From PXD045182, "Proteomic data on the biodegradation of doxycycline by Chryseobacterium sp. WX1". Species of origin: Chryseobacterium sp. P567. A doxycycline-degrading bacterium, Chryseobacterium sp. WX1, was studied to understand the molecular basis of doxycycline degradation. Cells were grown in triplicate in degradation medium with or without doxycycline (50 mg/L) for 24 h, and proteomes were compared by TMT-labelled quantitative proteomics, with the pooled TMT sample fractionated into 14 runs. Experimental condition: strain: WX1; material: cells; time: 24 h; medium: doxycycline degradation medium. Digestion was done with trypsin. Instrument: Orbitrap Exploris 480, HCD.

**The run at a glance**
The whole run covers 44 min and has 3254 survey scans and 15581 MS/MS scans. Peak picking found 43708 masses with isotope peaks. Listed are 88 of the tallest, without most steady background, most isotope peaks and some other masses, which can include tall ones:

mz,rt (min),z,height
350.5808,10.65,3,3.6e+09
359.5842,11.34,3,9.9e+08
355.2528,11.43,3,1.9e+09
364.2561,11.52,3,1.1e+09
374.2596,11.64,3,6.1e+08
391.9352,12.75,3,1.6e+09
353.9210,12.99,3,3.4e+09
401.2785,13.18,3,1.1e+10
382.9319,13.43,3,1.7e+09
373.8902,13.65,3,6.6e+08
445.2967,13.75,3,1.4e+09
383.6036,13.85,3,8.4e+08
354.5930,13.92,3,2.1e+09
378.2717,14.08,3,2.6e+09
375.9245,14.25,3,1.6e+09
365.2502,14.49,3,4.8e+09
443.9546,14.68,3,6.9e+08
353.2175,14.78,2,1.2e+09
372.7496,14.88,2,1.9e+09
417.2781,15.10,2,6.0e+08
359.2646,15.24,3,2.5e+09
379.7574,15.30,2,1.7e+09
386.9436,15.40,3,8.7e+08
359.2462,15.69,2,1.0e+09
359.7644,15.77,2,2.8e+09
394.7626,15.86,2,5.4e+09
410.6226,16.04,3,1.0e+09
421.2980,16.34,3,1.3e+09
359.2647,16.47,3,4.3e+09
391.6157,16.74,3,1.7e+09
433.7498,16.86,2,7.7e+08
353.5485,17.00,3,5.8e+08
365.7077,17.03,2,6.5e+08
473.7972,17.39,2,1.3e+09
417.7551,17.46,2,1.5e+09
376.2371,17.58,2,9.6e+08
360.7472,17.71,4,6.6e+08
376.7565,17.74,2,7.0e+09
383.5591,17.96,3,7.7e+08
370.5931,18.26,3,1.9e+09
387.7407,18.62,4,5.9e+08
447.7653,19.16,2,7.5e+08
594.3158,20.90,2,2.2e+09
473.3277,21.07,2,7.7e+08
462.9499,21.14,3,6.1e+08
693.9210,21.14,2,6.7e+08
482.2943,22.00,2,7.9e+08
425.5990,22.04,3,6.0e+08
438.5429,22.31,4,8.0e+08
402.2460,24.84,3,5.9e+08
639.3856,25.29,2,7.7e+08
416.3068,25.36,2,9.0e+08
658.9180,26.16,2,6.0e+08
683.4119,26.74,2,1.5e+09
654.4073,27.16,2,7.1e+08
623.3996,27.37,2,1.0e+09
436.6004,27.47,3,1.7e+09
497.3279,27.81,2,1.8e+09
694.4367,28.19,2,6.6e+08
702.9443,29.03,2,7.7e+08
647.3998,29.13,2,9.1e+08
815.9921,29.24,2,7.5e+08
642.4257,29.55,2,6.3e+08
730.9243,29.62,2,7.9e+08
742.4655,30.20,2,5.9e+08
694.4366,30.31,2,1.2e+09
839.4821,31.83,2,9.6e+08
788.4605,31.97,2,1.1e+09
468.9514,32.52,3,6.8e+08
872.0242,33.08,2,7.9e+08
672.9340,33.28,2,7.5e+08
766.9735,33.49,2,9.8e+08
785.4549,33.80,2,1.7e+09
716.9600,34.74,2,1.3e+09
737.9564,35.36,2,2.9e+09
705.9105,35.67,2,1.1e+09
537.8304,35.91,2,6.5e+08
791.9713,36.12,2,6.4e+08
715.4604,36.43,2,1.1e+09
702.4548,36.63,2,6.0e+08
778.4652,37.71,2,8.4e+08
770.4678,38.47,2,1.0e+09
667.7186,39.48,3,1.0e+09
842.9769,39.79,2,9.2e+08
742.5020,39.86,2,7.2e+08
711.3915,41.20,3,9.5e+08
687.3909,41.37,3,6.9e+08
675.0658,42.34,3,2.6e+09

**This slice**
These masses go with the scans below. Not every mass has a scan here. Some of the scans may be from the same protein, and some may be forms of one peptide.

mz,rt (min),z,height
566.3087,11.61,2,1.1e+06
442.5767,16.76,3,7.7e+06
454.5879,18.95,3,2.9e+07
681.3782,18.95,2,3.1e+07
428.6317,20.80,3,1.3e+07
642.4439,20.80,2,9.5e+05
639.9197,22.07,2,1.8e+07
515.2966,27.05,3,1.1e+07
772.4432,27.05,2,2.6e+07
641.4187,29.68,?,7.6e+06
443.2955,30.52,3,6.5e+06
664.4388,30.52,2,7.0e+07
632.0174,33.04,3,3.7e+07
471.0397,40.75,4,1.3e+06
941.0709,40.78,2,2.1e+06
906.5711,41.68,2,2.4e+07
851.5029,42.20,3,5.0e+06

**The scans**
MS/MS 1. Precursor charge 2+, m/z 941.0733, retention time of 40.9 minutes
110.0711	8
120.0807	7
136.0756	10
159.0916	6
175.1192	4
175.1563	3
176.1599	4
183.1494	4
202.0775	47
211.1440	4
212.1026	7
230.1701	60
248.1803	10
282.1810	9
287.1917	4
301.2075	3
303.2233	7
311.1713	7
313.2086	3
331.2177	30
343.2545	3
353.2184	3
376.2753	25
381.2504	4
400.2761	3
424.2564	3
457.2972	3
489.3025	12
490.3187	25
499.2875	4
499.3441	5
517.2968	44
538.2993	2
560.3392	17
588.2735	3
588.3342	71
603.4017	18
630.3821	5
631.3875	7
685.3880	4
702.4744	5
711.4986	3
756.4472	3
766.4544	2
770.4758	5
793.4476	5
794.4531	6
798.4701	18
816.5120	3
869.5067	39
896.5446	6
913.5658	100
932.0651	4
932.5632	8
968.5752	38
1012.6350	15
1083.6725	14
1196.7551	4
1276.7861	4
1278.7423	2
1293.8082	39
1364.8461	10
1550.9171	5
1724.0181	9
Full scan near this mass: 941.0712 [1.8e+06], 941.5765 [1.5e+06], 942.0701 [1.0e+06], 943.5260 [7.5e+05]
Likeliest peptide: [TMT6plex]-TWAPIAVPNVINK[TMT6plex]
P(correct): 99%
Peaks accounted for: y6 (913.5658) | b3 (588.3342) | cleaved tag (230.1701) | b2 (517.2968) | y10 (1293.8082) | b6 (869.5067) | b7 (968.5752) | b1 (331.2177) | y2 (490.3187) | y1 (376.2753) | y3 (603.4017) | b5 (798.4701) | a3 (560.3392) | y7 (1012.6350) | y8 (1083.6725) | a2 (489.3025) | y11 (1364.8461) | int API (282.1810) | p-NH3++ (932.5632) | int PN (212.1026) | int VPN (311.1713) | a1 (303.2233) | y6-NH3 (896.5446) | Imm-W (159.0916) | y4 (702.4744) | y12 (1550.9171) | a5 (770.4758) | int PI-CO (183.1494) | b4 (685.3880) | b2-H2O (499.2875) | int PI (211.1440) | y10-NH3 (1276.7861) | y9 (1196.7551) | p-H2O++ (932.0651) | int PIAV (381.2504) | int PNVI (424.2564) | y5 (816.5120) | int APIA (353.2184) | b10 (1278.7423) | int PNVIN (538.2993)

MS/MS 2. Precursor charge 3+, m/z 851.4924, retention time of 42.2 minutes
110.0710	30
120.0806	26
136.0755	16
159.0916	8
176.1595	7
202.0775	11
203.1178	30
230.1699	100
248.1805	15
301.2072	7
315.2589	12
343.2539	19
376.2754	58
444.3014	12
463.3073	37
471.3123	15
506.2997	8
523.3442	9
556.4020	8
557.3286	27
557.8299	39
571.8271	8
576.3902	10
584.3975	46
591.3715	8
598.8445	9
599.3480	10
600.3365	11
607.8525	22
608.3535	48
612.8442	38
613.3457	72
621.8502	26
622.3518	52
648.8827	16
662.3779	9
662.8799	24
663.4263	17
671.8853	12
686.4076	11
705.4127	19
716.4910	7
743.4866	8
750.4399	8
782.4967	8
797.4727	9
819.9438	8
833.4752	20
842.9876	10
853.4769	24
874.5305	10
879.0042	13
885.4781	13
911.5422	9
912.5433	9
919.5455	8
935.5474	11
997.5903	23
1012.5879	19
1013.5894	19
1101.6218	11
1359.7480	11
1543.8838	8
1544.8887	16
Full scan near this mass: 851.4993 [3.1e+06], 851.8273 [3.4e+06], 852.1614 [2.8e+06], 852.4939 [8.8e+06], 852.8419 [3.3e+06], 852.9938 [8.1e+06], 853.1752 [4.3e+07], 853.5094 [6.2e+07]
Likeliest peptide: [TMT6plex]-TLVSLMHANNEIGNIINLK[TMT6plex]
P(correct): 45%
Peaks accounted for: cleaved tag (230.1699) | y1 (376.2754) | Imm-H (110.0710) | b2 (444.3014) | b9++ isotope (599.3480) | b6 (874.5305) | b9++ (598.8445) | b7++ (506.2997) | b5 (743.4866) | y4 (716.4910)

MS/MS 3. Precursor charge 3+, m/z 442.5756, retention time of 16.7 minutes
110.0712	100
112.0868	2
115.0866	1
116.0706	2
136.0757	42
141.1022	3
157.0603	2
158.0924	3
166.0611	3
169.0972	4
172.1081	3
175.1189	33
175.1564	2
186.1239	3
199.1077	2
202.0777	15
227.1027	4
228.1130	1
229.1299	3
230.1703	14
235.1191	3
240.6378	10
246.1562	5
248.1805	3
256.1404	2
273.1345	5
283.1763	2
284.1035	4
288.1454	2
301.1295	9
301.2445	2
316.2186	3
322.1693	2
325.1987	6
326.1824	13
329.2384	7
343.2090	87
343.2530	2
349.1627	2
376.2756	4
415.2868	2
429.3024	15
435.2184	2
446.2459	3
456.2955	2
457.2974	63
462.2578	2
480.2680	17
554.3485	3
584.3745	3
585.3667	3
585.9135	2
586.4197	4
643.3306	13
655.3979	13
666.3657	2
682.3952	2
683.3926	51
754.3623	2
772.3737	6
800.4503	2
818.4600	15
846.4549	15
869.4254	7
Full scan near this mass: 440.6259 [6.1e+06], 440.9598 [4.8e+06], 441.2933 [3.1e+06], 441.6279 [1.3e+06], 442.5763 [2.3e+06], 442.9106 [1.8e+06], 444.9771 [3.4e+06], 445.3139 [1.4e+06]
Likeliest peptide: [TMT6plex]-NLPEYHPAR
P(correct): 99%
Peaks accounted for: Imm-H (110.0712) | y3 (343.2090) | b2 (457.2974) | b4 (683.3926) | Imm-Y (136.0757) | y1 (175.1189) | y4 (480.2680) | a5 (818.4600) | a2 (429.3024) | b5 (846.4549) | cleaved tag (230.1703) | a4 (655.3979) | y3-NH3 (326.1824) | y5 (643.3306) | y4++ (240.6378) | int YH (301.1295) | y7 (869.4254) | y6 (772.3737) | y3-H2O (325.1987) | y2 (246.1562) | int YH-CO (273.1345) | int PA (169.0972) | int PE (227.1027) | int PA-CO (141.1022) | y3++ (172.1081) | int HP (235.1191) | y2-NH3 (229.1299) | a1 (316.2186) | b3 (554.3485) | y1-NH3 (158.0924) | y6-H2O (754.3623) | int PE-CO (199.1077) | y5++ (322.1693) | y4-H2O (462.2578) | y7++ (435.2184) | Imm-R-NH3 (112.0868) | b4-NH3 (666.3657)

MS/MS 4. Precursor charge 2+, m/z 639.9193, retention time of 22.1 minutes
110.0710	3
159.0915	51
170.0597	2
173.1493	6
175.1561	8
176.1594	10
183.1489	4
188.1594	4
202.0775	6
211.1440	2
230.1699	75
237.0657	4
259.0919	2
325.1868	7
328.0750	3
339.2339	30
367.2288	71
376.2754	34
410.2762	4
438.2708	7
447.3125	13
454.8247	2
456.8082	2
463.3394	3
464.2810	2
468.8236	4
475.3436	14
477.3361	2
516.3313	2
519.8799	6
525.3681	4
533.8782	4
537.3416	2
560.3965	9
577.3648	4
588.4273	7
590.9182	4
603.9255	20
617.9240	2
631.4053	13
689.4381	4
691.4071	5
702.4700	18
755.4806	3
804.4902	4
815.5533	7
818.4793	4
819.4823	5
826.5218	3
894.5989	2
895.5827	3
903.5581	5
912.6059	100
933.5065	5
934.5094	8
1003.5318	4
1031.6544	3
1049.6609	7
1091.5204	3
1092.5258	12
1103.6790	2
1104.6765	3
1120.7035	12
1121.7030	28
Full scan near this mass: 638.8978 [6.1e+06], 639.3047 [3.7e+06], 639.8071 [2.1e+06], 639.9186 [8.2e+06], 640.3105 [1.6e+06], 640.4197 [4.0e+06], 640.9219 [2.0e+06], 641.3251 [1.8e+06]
Likeliest peptide: [TMT6plex]-HPINLVK[TMT6plex]
P(correct): 99%
Peaks accounted for: y6 (912.6059) | cleaved tag (230.1699) | b1 (367.2288) | y1 (376.2754) | a1 (339.2339) | y4 (702.4700) | y2 (475.3436) | p-NH3++ (631.4053) | int PINL (438.2708) | int PIN (325.1868) | y3 (588.4273) | y5 (815.5533) | b4 (691.4071) | b6 (903.5581) | b5 (804.4902) | b3 (577.3648) | int PI-CO (183.1489) | y6-NH3 (895.5827) | Imm-H (110.0710) | y6++ (456.8082) | int PINLV (537.3416) | b2 (464.2810) | int PI (211.1440)

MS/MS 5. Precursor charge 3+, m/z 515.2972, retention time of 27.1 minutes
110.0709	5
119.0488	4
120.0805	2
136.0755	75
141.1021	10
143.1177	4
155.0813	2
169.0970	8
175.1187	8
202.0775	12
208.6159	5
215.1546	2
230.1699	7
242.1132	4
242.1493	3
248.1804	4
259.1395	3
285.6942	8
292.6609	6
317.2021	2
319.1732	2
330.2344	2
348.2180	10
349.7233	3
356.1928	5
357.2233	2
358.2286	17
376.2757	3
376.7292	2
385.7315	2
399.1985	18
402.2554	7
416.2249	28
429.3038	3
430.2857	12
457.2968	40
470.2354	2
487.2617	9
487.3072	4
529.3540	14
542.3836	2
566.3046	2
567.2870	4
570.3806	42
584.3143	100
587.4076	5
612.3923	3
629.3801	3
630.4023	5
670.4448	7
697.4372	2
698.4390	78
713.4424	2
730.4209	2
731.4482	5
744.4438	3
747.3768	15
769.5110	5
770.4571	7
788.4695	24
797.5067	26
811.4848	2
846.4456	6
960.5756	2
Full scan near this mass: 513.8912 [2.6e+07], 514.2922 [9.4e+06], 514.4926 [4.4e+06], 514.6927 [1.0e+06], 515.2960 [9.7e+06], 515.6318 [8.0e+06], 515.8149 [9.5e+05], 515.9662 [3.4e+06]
Likeliest peptide: [TMT6plex]-QVLQVYPAPGSR
P(correct): 99%
Peaks accounted for: y6 (584.3143) | b4 (698.4390) | Imm-Y (136.0755) | b3 (570.3806) | b2 (457.2968) | y4 (416.2249) | b5 (797.5067) | y4-NH3 (399.1985) | b1 (358.2286) | y7 (747.3768) | int PA-CO (141.1021) | y5 (487.2617) | int PA (169.0970) | y1 (175.1187) | a4 (670.4448) | cleaved tag (230.1699) | y8 (846.4456) | y6++ (292.6609) | y4++ (208.6159) | a5 (769.5110) | y6-NH3 (567.2870) | int PGS (242.1132) | int LQ (242.1493) | a2 (429.3038) | int PG (155.0813) | y6-H2O (566.3046) | b6 (960.5756) | a3 (542.3836) | y5-NH3 (470.2354) | y3 (319.1732) | a1 (330.2344)

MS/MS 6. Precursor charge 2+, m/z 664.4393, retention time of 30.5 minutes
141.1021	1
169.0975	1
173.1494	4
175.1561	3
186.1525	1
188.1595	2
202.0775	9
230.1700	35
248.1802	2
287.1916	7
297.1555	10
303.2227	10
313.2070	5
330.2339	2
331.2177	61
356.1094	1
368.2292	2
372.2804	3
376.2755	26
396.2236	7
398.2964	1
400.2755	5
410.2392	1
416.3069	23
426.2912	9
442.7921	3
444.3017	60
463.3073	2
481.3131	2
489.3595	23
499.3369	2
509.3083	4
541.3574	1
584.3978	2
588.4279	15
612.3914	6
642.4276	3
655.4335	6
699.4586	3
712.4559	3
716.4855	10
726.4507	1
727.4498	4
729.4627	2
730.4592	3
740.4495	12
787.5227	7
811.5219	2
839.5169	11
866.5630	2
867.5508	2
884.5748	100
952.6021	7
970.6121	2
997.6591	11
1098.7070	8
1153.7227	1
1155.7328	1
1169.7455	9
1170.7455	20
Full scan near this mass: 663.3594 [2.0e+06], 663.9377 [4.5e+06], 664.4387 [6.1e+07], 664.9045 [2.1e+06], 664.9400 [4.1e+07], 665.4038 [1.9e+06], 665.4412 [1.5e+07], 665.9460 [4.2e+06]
Likeliest peptide: [TMT6plex]-TIPAQVLK[TMT6plex]
P(correct): 99%
Peaks accounted for: y6 (884.5748) | b1 (331.2177) | b2 (444.3017) | cleaved tag (230.1700) | y1 (376.2755) | a2 (416.3069) | y2 (489.3595) | y3 (588.4279) | b5 (740.4495) | y7 (997.6591) | b6 (839.5169) | int PAQ (297.1555) | y4 (716.4855) | a1 (303.2227) | b2-H2O (426.2912) | int PAQV (396.2236) | y5 (787.5227) | b7 (952.6021) | b4 (612.3914) | p-H2O++ (655.4335) | int PAQVL (509.3083) | y6++ (442.7921) | a5 (712.4559) | y4-NH3 (699.4586) | a4 (584.3978) | a6 (811.5219) | y6-NH3 (867.5508) | y7++ (499.3369) | b3 (541.3574) | int PA (169.0975) | int PA-CO (141.1021) | int IPAQ (410.2392)

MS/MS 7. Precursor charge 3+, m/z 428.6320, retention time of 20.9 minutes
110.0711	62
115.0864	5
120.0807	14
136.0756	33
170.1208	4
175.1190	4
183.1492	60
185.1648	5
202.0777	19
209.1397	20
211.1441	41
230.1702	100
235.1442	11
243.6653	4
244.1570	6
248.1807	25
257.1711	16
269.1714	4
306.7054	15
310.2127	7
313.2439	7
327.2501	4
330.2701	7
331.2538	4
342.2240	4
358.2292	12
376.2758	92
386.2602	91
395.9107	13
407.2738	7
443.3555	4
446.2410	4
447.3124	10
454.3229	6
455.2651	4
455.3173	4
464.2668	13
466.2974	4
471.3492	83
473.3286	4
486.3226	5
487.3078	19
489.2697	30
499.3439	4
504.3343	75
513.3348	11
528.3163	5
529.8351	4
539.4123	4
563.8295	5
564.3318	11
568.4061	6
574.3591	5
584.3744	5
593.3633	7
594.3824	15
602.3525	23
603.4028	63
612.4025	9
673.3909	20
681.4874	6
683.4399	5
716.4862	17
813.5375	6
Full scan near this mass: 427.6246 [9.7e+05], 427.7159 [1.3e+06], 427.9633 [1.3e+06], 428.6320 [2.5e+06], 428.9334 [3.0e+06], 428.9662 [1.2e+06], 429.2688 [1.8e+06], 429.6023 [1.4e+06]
Likeliest peptide: LK[TMT6plex]PLVQK[TMT6plex]
P(correct): 98%
Peaks accounted for: cleaved tag (230.1702) | y1 (376.2758) | b2 (471.3492) | y2 (504.3343) | y3 (603.4028) | y2-NH3 (487.3078) | y4 (716.4862) | y5++ (407.2738) | int PLV (310.2127) | b2-NH3 (454.3229) | y5 (813.5375) | b3 (568.4061) | y2-NH3++ (244.1570) | b4 (681.4874) | y2-H2O (486.3226) | a2 (443.3555)

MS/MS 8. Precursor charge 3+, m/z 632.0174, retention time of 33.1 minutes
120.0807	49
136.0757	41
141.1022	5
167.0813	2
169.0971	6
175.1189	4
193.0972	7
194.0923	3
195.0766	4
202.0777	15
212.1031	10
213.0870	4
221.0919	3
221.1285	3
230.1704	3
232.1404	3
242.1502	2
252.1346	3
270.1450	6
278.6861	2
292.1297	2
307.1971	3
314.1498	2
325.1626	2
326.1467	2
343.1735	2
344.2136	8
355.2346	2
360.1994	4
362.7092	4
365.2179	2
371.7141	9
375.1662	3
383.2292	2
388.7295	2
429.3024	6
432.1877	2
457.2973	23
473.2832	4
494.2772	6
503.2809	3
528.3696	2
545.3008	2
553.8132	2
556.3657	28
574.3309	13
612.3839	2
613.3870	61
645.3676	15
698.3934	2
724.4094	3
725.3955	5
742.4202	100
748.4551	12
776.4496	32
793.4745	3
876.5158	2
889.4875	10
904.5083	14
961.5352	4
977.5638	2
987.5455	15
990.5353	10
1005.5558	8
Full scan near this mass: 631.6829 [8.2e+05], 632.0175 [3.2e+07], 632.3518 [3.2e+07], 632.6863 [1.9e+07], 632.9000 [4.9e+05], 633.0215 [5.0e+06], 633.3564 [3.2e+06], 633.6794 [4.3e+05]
Likeliest peptide: [TMT6plex]-NIVGYQTFPATIQGR
P(correct): 99%
Peaks accounted for: y7 (742.4202) | b4 (613.3870) | Imm-F (120.0807) | Imm-Y (136.0757) | b5 (776.4496) | b3 (556.3657) | b2 (457.2973) | b7-H2O (987.5455) | y6 (645.3676) | b6 (904.5083) | y5 (574.3309) | a5 (748.4551) | y9 (990.5353) | y8 (889.4875) | y7++ (371.7141) | b1 (344.2136) | b7 (1005.5558) | int GY-CO (193.0972) | int PA (169.0971) | int PAT (270.1450) | a2 (429.3024) | int PA-CO (141.1022) | y7-NH3 (725.3955) | y3 (360.1994) | y4 (473.2832) | y1 (175.1189) | y7-H2O++ (362.7092) | int PAT-H2O (252.1346) | cleaved tag (230.1704) | y2 (232.1404) | int GY (221.0919) | y7-H2O (724.4094) | y3-NH3 (343.1735) | int YQ (292.1297) | a3 (528.3696) | int PATI (383.2292) | int IQ (242.1502) | a6 (876.5158) | a7 (977.5638)

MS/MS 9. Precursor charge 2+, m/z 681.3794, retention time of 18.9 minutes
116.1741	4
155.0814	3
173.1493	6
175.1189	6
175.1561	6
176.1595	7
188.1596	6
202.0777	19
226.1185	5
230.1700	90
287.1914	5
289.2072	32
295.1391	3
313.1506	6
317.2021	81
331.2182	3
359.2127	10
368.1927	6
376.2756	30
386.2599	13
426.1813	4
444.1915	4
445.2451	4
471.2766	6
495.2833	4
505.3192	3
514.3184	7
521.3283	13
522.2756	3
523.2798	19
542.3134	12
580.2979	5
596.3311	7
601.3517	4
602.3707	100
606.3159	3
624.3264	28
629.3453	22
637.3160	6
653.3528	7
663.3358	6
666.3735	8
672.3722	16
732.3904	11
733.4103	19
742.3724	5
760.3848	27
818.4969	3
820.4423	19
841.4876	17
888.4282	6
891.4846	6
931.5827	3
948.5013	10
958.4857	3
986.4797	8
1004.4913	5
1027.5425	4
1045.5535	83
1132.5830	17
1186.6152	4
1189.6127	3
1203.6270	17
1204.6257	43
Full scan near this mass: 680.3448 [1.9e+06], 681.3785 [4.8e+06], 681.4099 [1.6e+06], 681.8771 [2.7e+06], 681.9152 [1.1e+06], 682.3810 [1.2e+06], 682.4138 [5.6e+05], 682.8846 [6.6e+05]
Likeliest peptide: [TMT6plex]-SPGASMPEK[TMT6plex]
P(correct): 99%
Peaks accounted for: y3 (602.3707) | cleaved tag (230.1700) | y8 (1045.5535) | b1 (317.2021) | a1 (289.2072) | y1 (376.2756) | b6 (760.3848) | b5 (629.3453) | y8++ (523.2798) | y4 (733.4103) | y5 (820.4423) | p-H2O++ (672.3722) | a2 (386.2599) | b4 (542.3134) | a6 (732.3904) | y7 (948.5013) | b8 (986.4797) | a4 (514.3184) | y6 (891.4846) | int PGAS (313.1506) | b3 (471.2766) | int PGA (226.1185) | b6-H2O (742.3724) | int PGASM (444.1915) | a5 (601.3517) | y8-H2O (1027.5425) | a8 (958.4857) | y2 (505.3192) | int PG (155.0814)

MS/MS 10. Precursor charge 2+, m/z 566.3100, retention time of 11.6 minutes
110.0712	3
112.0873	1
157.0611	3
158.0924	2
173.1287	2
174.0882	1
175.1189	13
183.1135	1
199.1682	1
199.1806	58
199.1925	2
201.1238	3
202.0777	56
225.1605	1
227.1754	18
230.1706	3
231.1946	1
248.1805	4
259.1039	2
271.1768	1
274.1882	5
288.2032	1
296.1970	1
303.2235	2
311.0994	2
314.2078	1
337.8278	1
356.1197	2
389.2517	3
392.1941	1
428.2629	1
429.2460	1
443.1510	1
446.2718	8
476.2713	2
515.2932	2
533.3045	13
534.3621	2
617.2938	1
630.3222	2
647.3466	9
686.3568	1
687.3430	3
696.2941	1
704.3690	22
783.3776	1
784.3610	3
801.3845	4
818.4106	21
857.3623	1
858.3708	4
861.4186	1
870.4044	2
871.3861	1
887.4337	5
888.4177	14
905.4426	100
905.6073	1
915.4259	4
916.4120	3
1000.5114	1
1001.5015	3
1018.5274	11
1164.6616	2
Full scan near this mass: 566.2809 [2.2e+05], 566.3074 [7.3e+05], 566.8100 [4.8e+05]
Likeliest peptide: LLSNGNSGTIR
P(correct): 99%
Peaks accounted for: y9 (905.4426) | a2 (199.1806) | y7 (704.3690) | y8 (818.4106) | b2 (227.1754) | y9-NH3 (888.4177) | y5 (533.3045) | y1 (175.1189) | y10 (1018.5274) | y6 (647.3466) | y4 (446.2718) | y9-H2O (887.4337) | y8-NH3 (801.3845) | y10-NH3 (1001.5015) | y3 (389.2517) | y7-NH3 (687.3430) | int LS (201.1238) | int SNG (259.1039) | y5-H2O (515.2932) | int LS-CO (173.1287) | y6-NH3 (630.3222) | y1-NH3 (158.0924) | y4-NH3 (429.2460) | b3-H2O (296.1970) | y2 (288.2032) | Imm-R-NH3 (112.0873) | b3 (314.2078) | int LS-H2O (183.1135) | y4-H2O (428.2629) | y10-H2O (1000.5114) | y2-NH3 (271.1768)

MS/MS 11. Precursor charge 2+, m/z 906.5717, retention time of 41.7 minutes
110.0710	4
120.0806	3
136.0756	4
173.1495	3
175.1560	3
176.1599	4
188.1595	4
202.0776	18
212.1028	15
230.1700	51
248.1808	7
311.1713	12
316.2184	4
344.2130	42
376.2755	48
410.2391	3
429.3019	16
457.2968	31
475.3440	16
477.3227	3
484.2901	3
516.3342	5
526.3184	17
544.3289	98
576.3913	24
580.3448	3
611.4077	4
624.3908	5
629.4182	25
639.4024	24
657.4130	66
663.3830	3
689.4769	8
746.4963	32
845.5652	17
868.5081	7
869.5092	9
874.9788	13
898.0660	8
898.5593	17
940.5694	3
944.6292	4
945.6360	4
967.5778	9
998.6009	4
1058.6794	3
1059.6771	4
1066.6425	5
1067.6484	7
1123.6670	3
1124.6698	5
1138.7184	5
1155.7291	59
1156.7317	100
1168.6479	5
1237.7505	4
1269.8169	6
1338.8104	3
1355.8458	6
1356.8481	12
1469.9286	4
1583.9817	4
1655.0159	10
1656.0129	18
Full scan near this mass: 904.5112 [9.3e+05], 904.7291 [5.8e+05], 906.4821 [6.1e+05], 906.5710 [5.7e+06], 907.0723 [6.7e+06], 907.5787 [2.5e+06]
Likeliest peptide: [TMT6plex]-NISIPNVVGLTVK[TMT6plex]
P(correct): 99%
Peaks accounted for: b3 (544.3289) | b4 (657.4130) | y9 (1155.7291) | cleaved tag (230.1700) | y1 (376.2755) | b1 (344.2130) | y5 (746.4963) | b2 (457.2968) | a4 (629.4182) | b4-H2O (639.4024) | y3 (576.3913) | y6 (845.5652) | b3-H2O (526.3184) | y2 (475.3440) | a2 (429.3019) | int PN (212.1028) | int PNV (311.1713) | b7 (967.5778) | y4 (689.4769) | p-NH3++ (898.0660) | b6 (868.5081) | y11 (1355.8458) | a3 (516.3342) | b8 (1066.6425) | a1 (316.2184) | y7 isotope (945.6360) | y8 isotope (1059.6771) | y7 (944.6292) | y11-NH3 (1338.8104) | int PNVVGL (580.3448) | int PNVV (410.2391) | b9 (1123.6670) | y8 (1058.6794)

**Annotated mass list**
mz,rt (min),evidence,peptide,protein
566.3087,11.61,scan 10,LLSNGNSGTIR,Efflux RND transporter periplasmic adaptor subunit (A0A411DTL4)
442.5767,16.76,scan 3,[TMT6plex]-NLPEYHPAR,pheS
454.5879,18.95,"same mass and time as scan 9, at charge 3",[TMT6plex]-SPGASMPEK[TMT6plex],Efflux RND transporter periplasmic adaptor subunit (A0A411DTL4)
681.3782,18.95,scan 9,[TMT6plex]-SPGASMPEK[TMT6plex],Efflux RND transporter periplasmic adaptor subunit (A0A411DTL4)
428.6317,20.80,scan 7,LK[TMT6plex]PLVQK[TMT6plex],Efflux RND transporter periplasmic adaptor subunit (A0A411DTL4)
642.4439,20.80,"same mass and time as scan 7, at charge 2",LK[TMT6plex]PLVQK[TMT6plex],Efflux RND transporter periplasmic adaptor subunit (A0A411DTL4)
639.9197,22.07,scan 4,[TMT6plex]-HPINLVK[TMT6plex],pheS
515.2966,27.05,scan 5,[TMT6plex]-QVLQVYPAPGSR,PASTA domain-containing protein (A0A411DPF8)
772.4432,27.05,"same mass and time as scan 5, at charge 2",[TMT6plex]-QVLQVYPAPGSR,PASTA domain-containing protein (A0A411DPF8)
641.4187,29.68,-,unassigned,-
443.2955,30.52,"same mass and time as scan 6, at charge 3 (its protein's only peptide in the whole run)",[TMT6plex]-TIPAQVLK[TMT6plex],Nitrogen fixation protein FixH (A0AAD0Z121) (rests on one peptide)
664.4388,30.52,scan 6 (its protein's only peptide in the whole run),[TMT6plex]-TIPAQVLK[TMT6plex],Nitrogen fixation protein FixH (A0AAD0Z121) (rests on one peptide)
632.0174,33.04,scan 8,[TMT6plex]-NIVGYQTFPATIQGR,Efflux RND transporter periplasmic adaptor subunit (A0A411DTL4)
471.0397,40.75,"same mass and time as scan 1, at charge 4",[TMT6plex]-TWAPIAVPNVINK[TMT6plex],PASTA domain-containing protein (A0A411DPF8)
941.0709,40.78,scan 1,[TMT6plex]-TWAPIAVPNVINK[TMT6plex],PASTA domain-containing protein (A0A411DPF8)
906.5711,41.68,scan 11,[TMT6plex]-NISIPNVVGLTVK[TMT6plex],PASTA domain-containing protein (A0A411DPF8)
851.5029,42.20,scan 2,[TMT6plex]-TLVSLMHANNEIGNIINLK[TMT6plex] (only a guess),"cysteine desulfurase (A0A411DQU7), if the peptide is right"

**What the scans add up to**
- Scans 1, 5 and 11: 3 peptides of PASTA domain-containing protein (EU348_14010, A0A411DPF8, Chryseobacterium indologenes). These scans cover residues 81-92, 107-119 and 182-194 of its 360 residues.
- Scans 3 and 4: 2 peptides of Phenylalanine--tRNA ligase alpha subunit (pheS, A0A411DQ78, Chryseobacterium indologenes). These scans cover residues 101-107 and 138-146 of its 336 residues.
- Scans 7, 8, 9 and 10: 4 peptides of Efflux RND transporter periplasmic adaptor subunit (EU348_22140, A0A411DTL4, Chryseobacterium indologenes). These scans cover residues 40-54, 127-133, 235-243 and 292-302 of its 395 residues.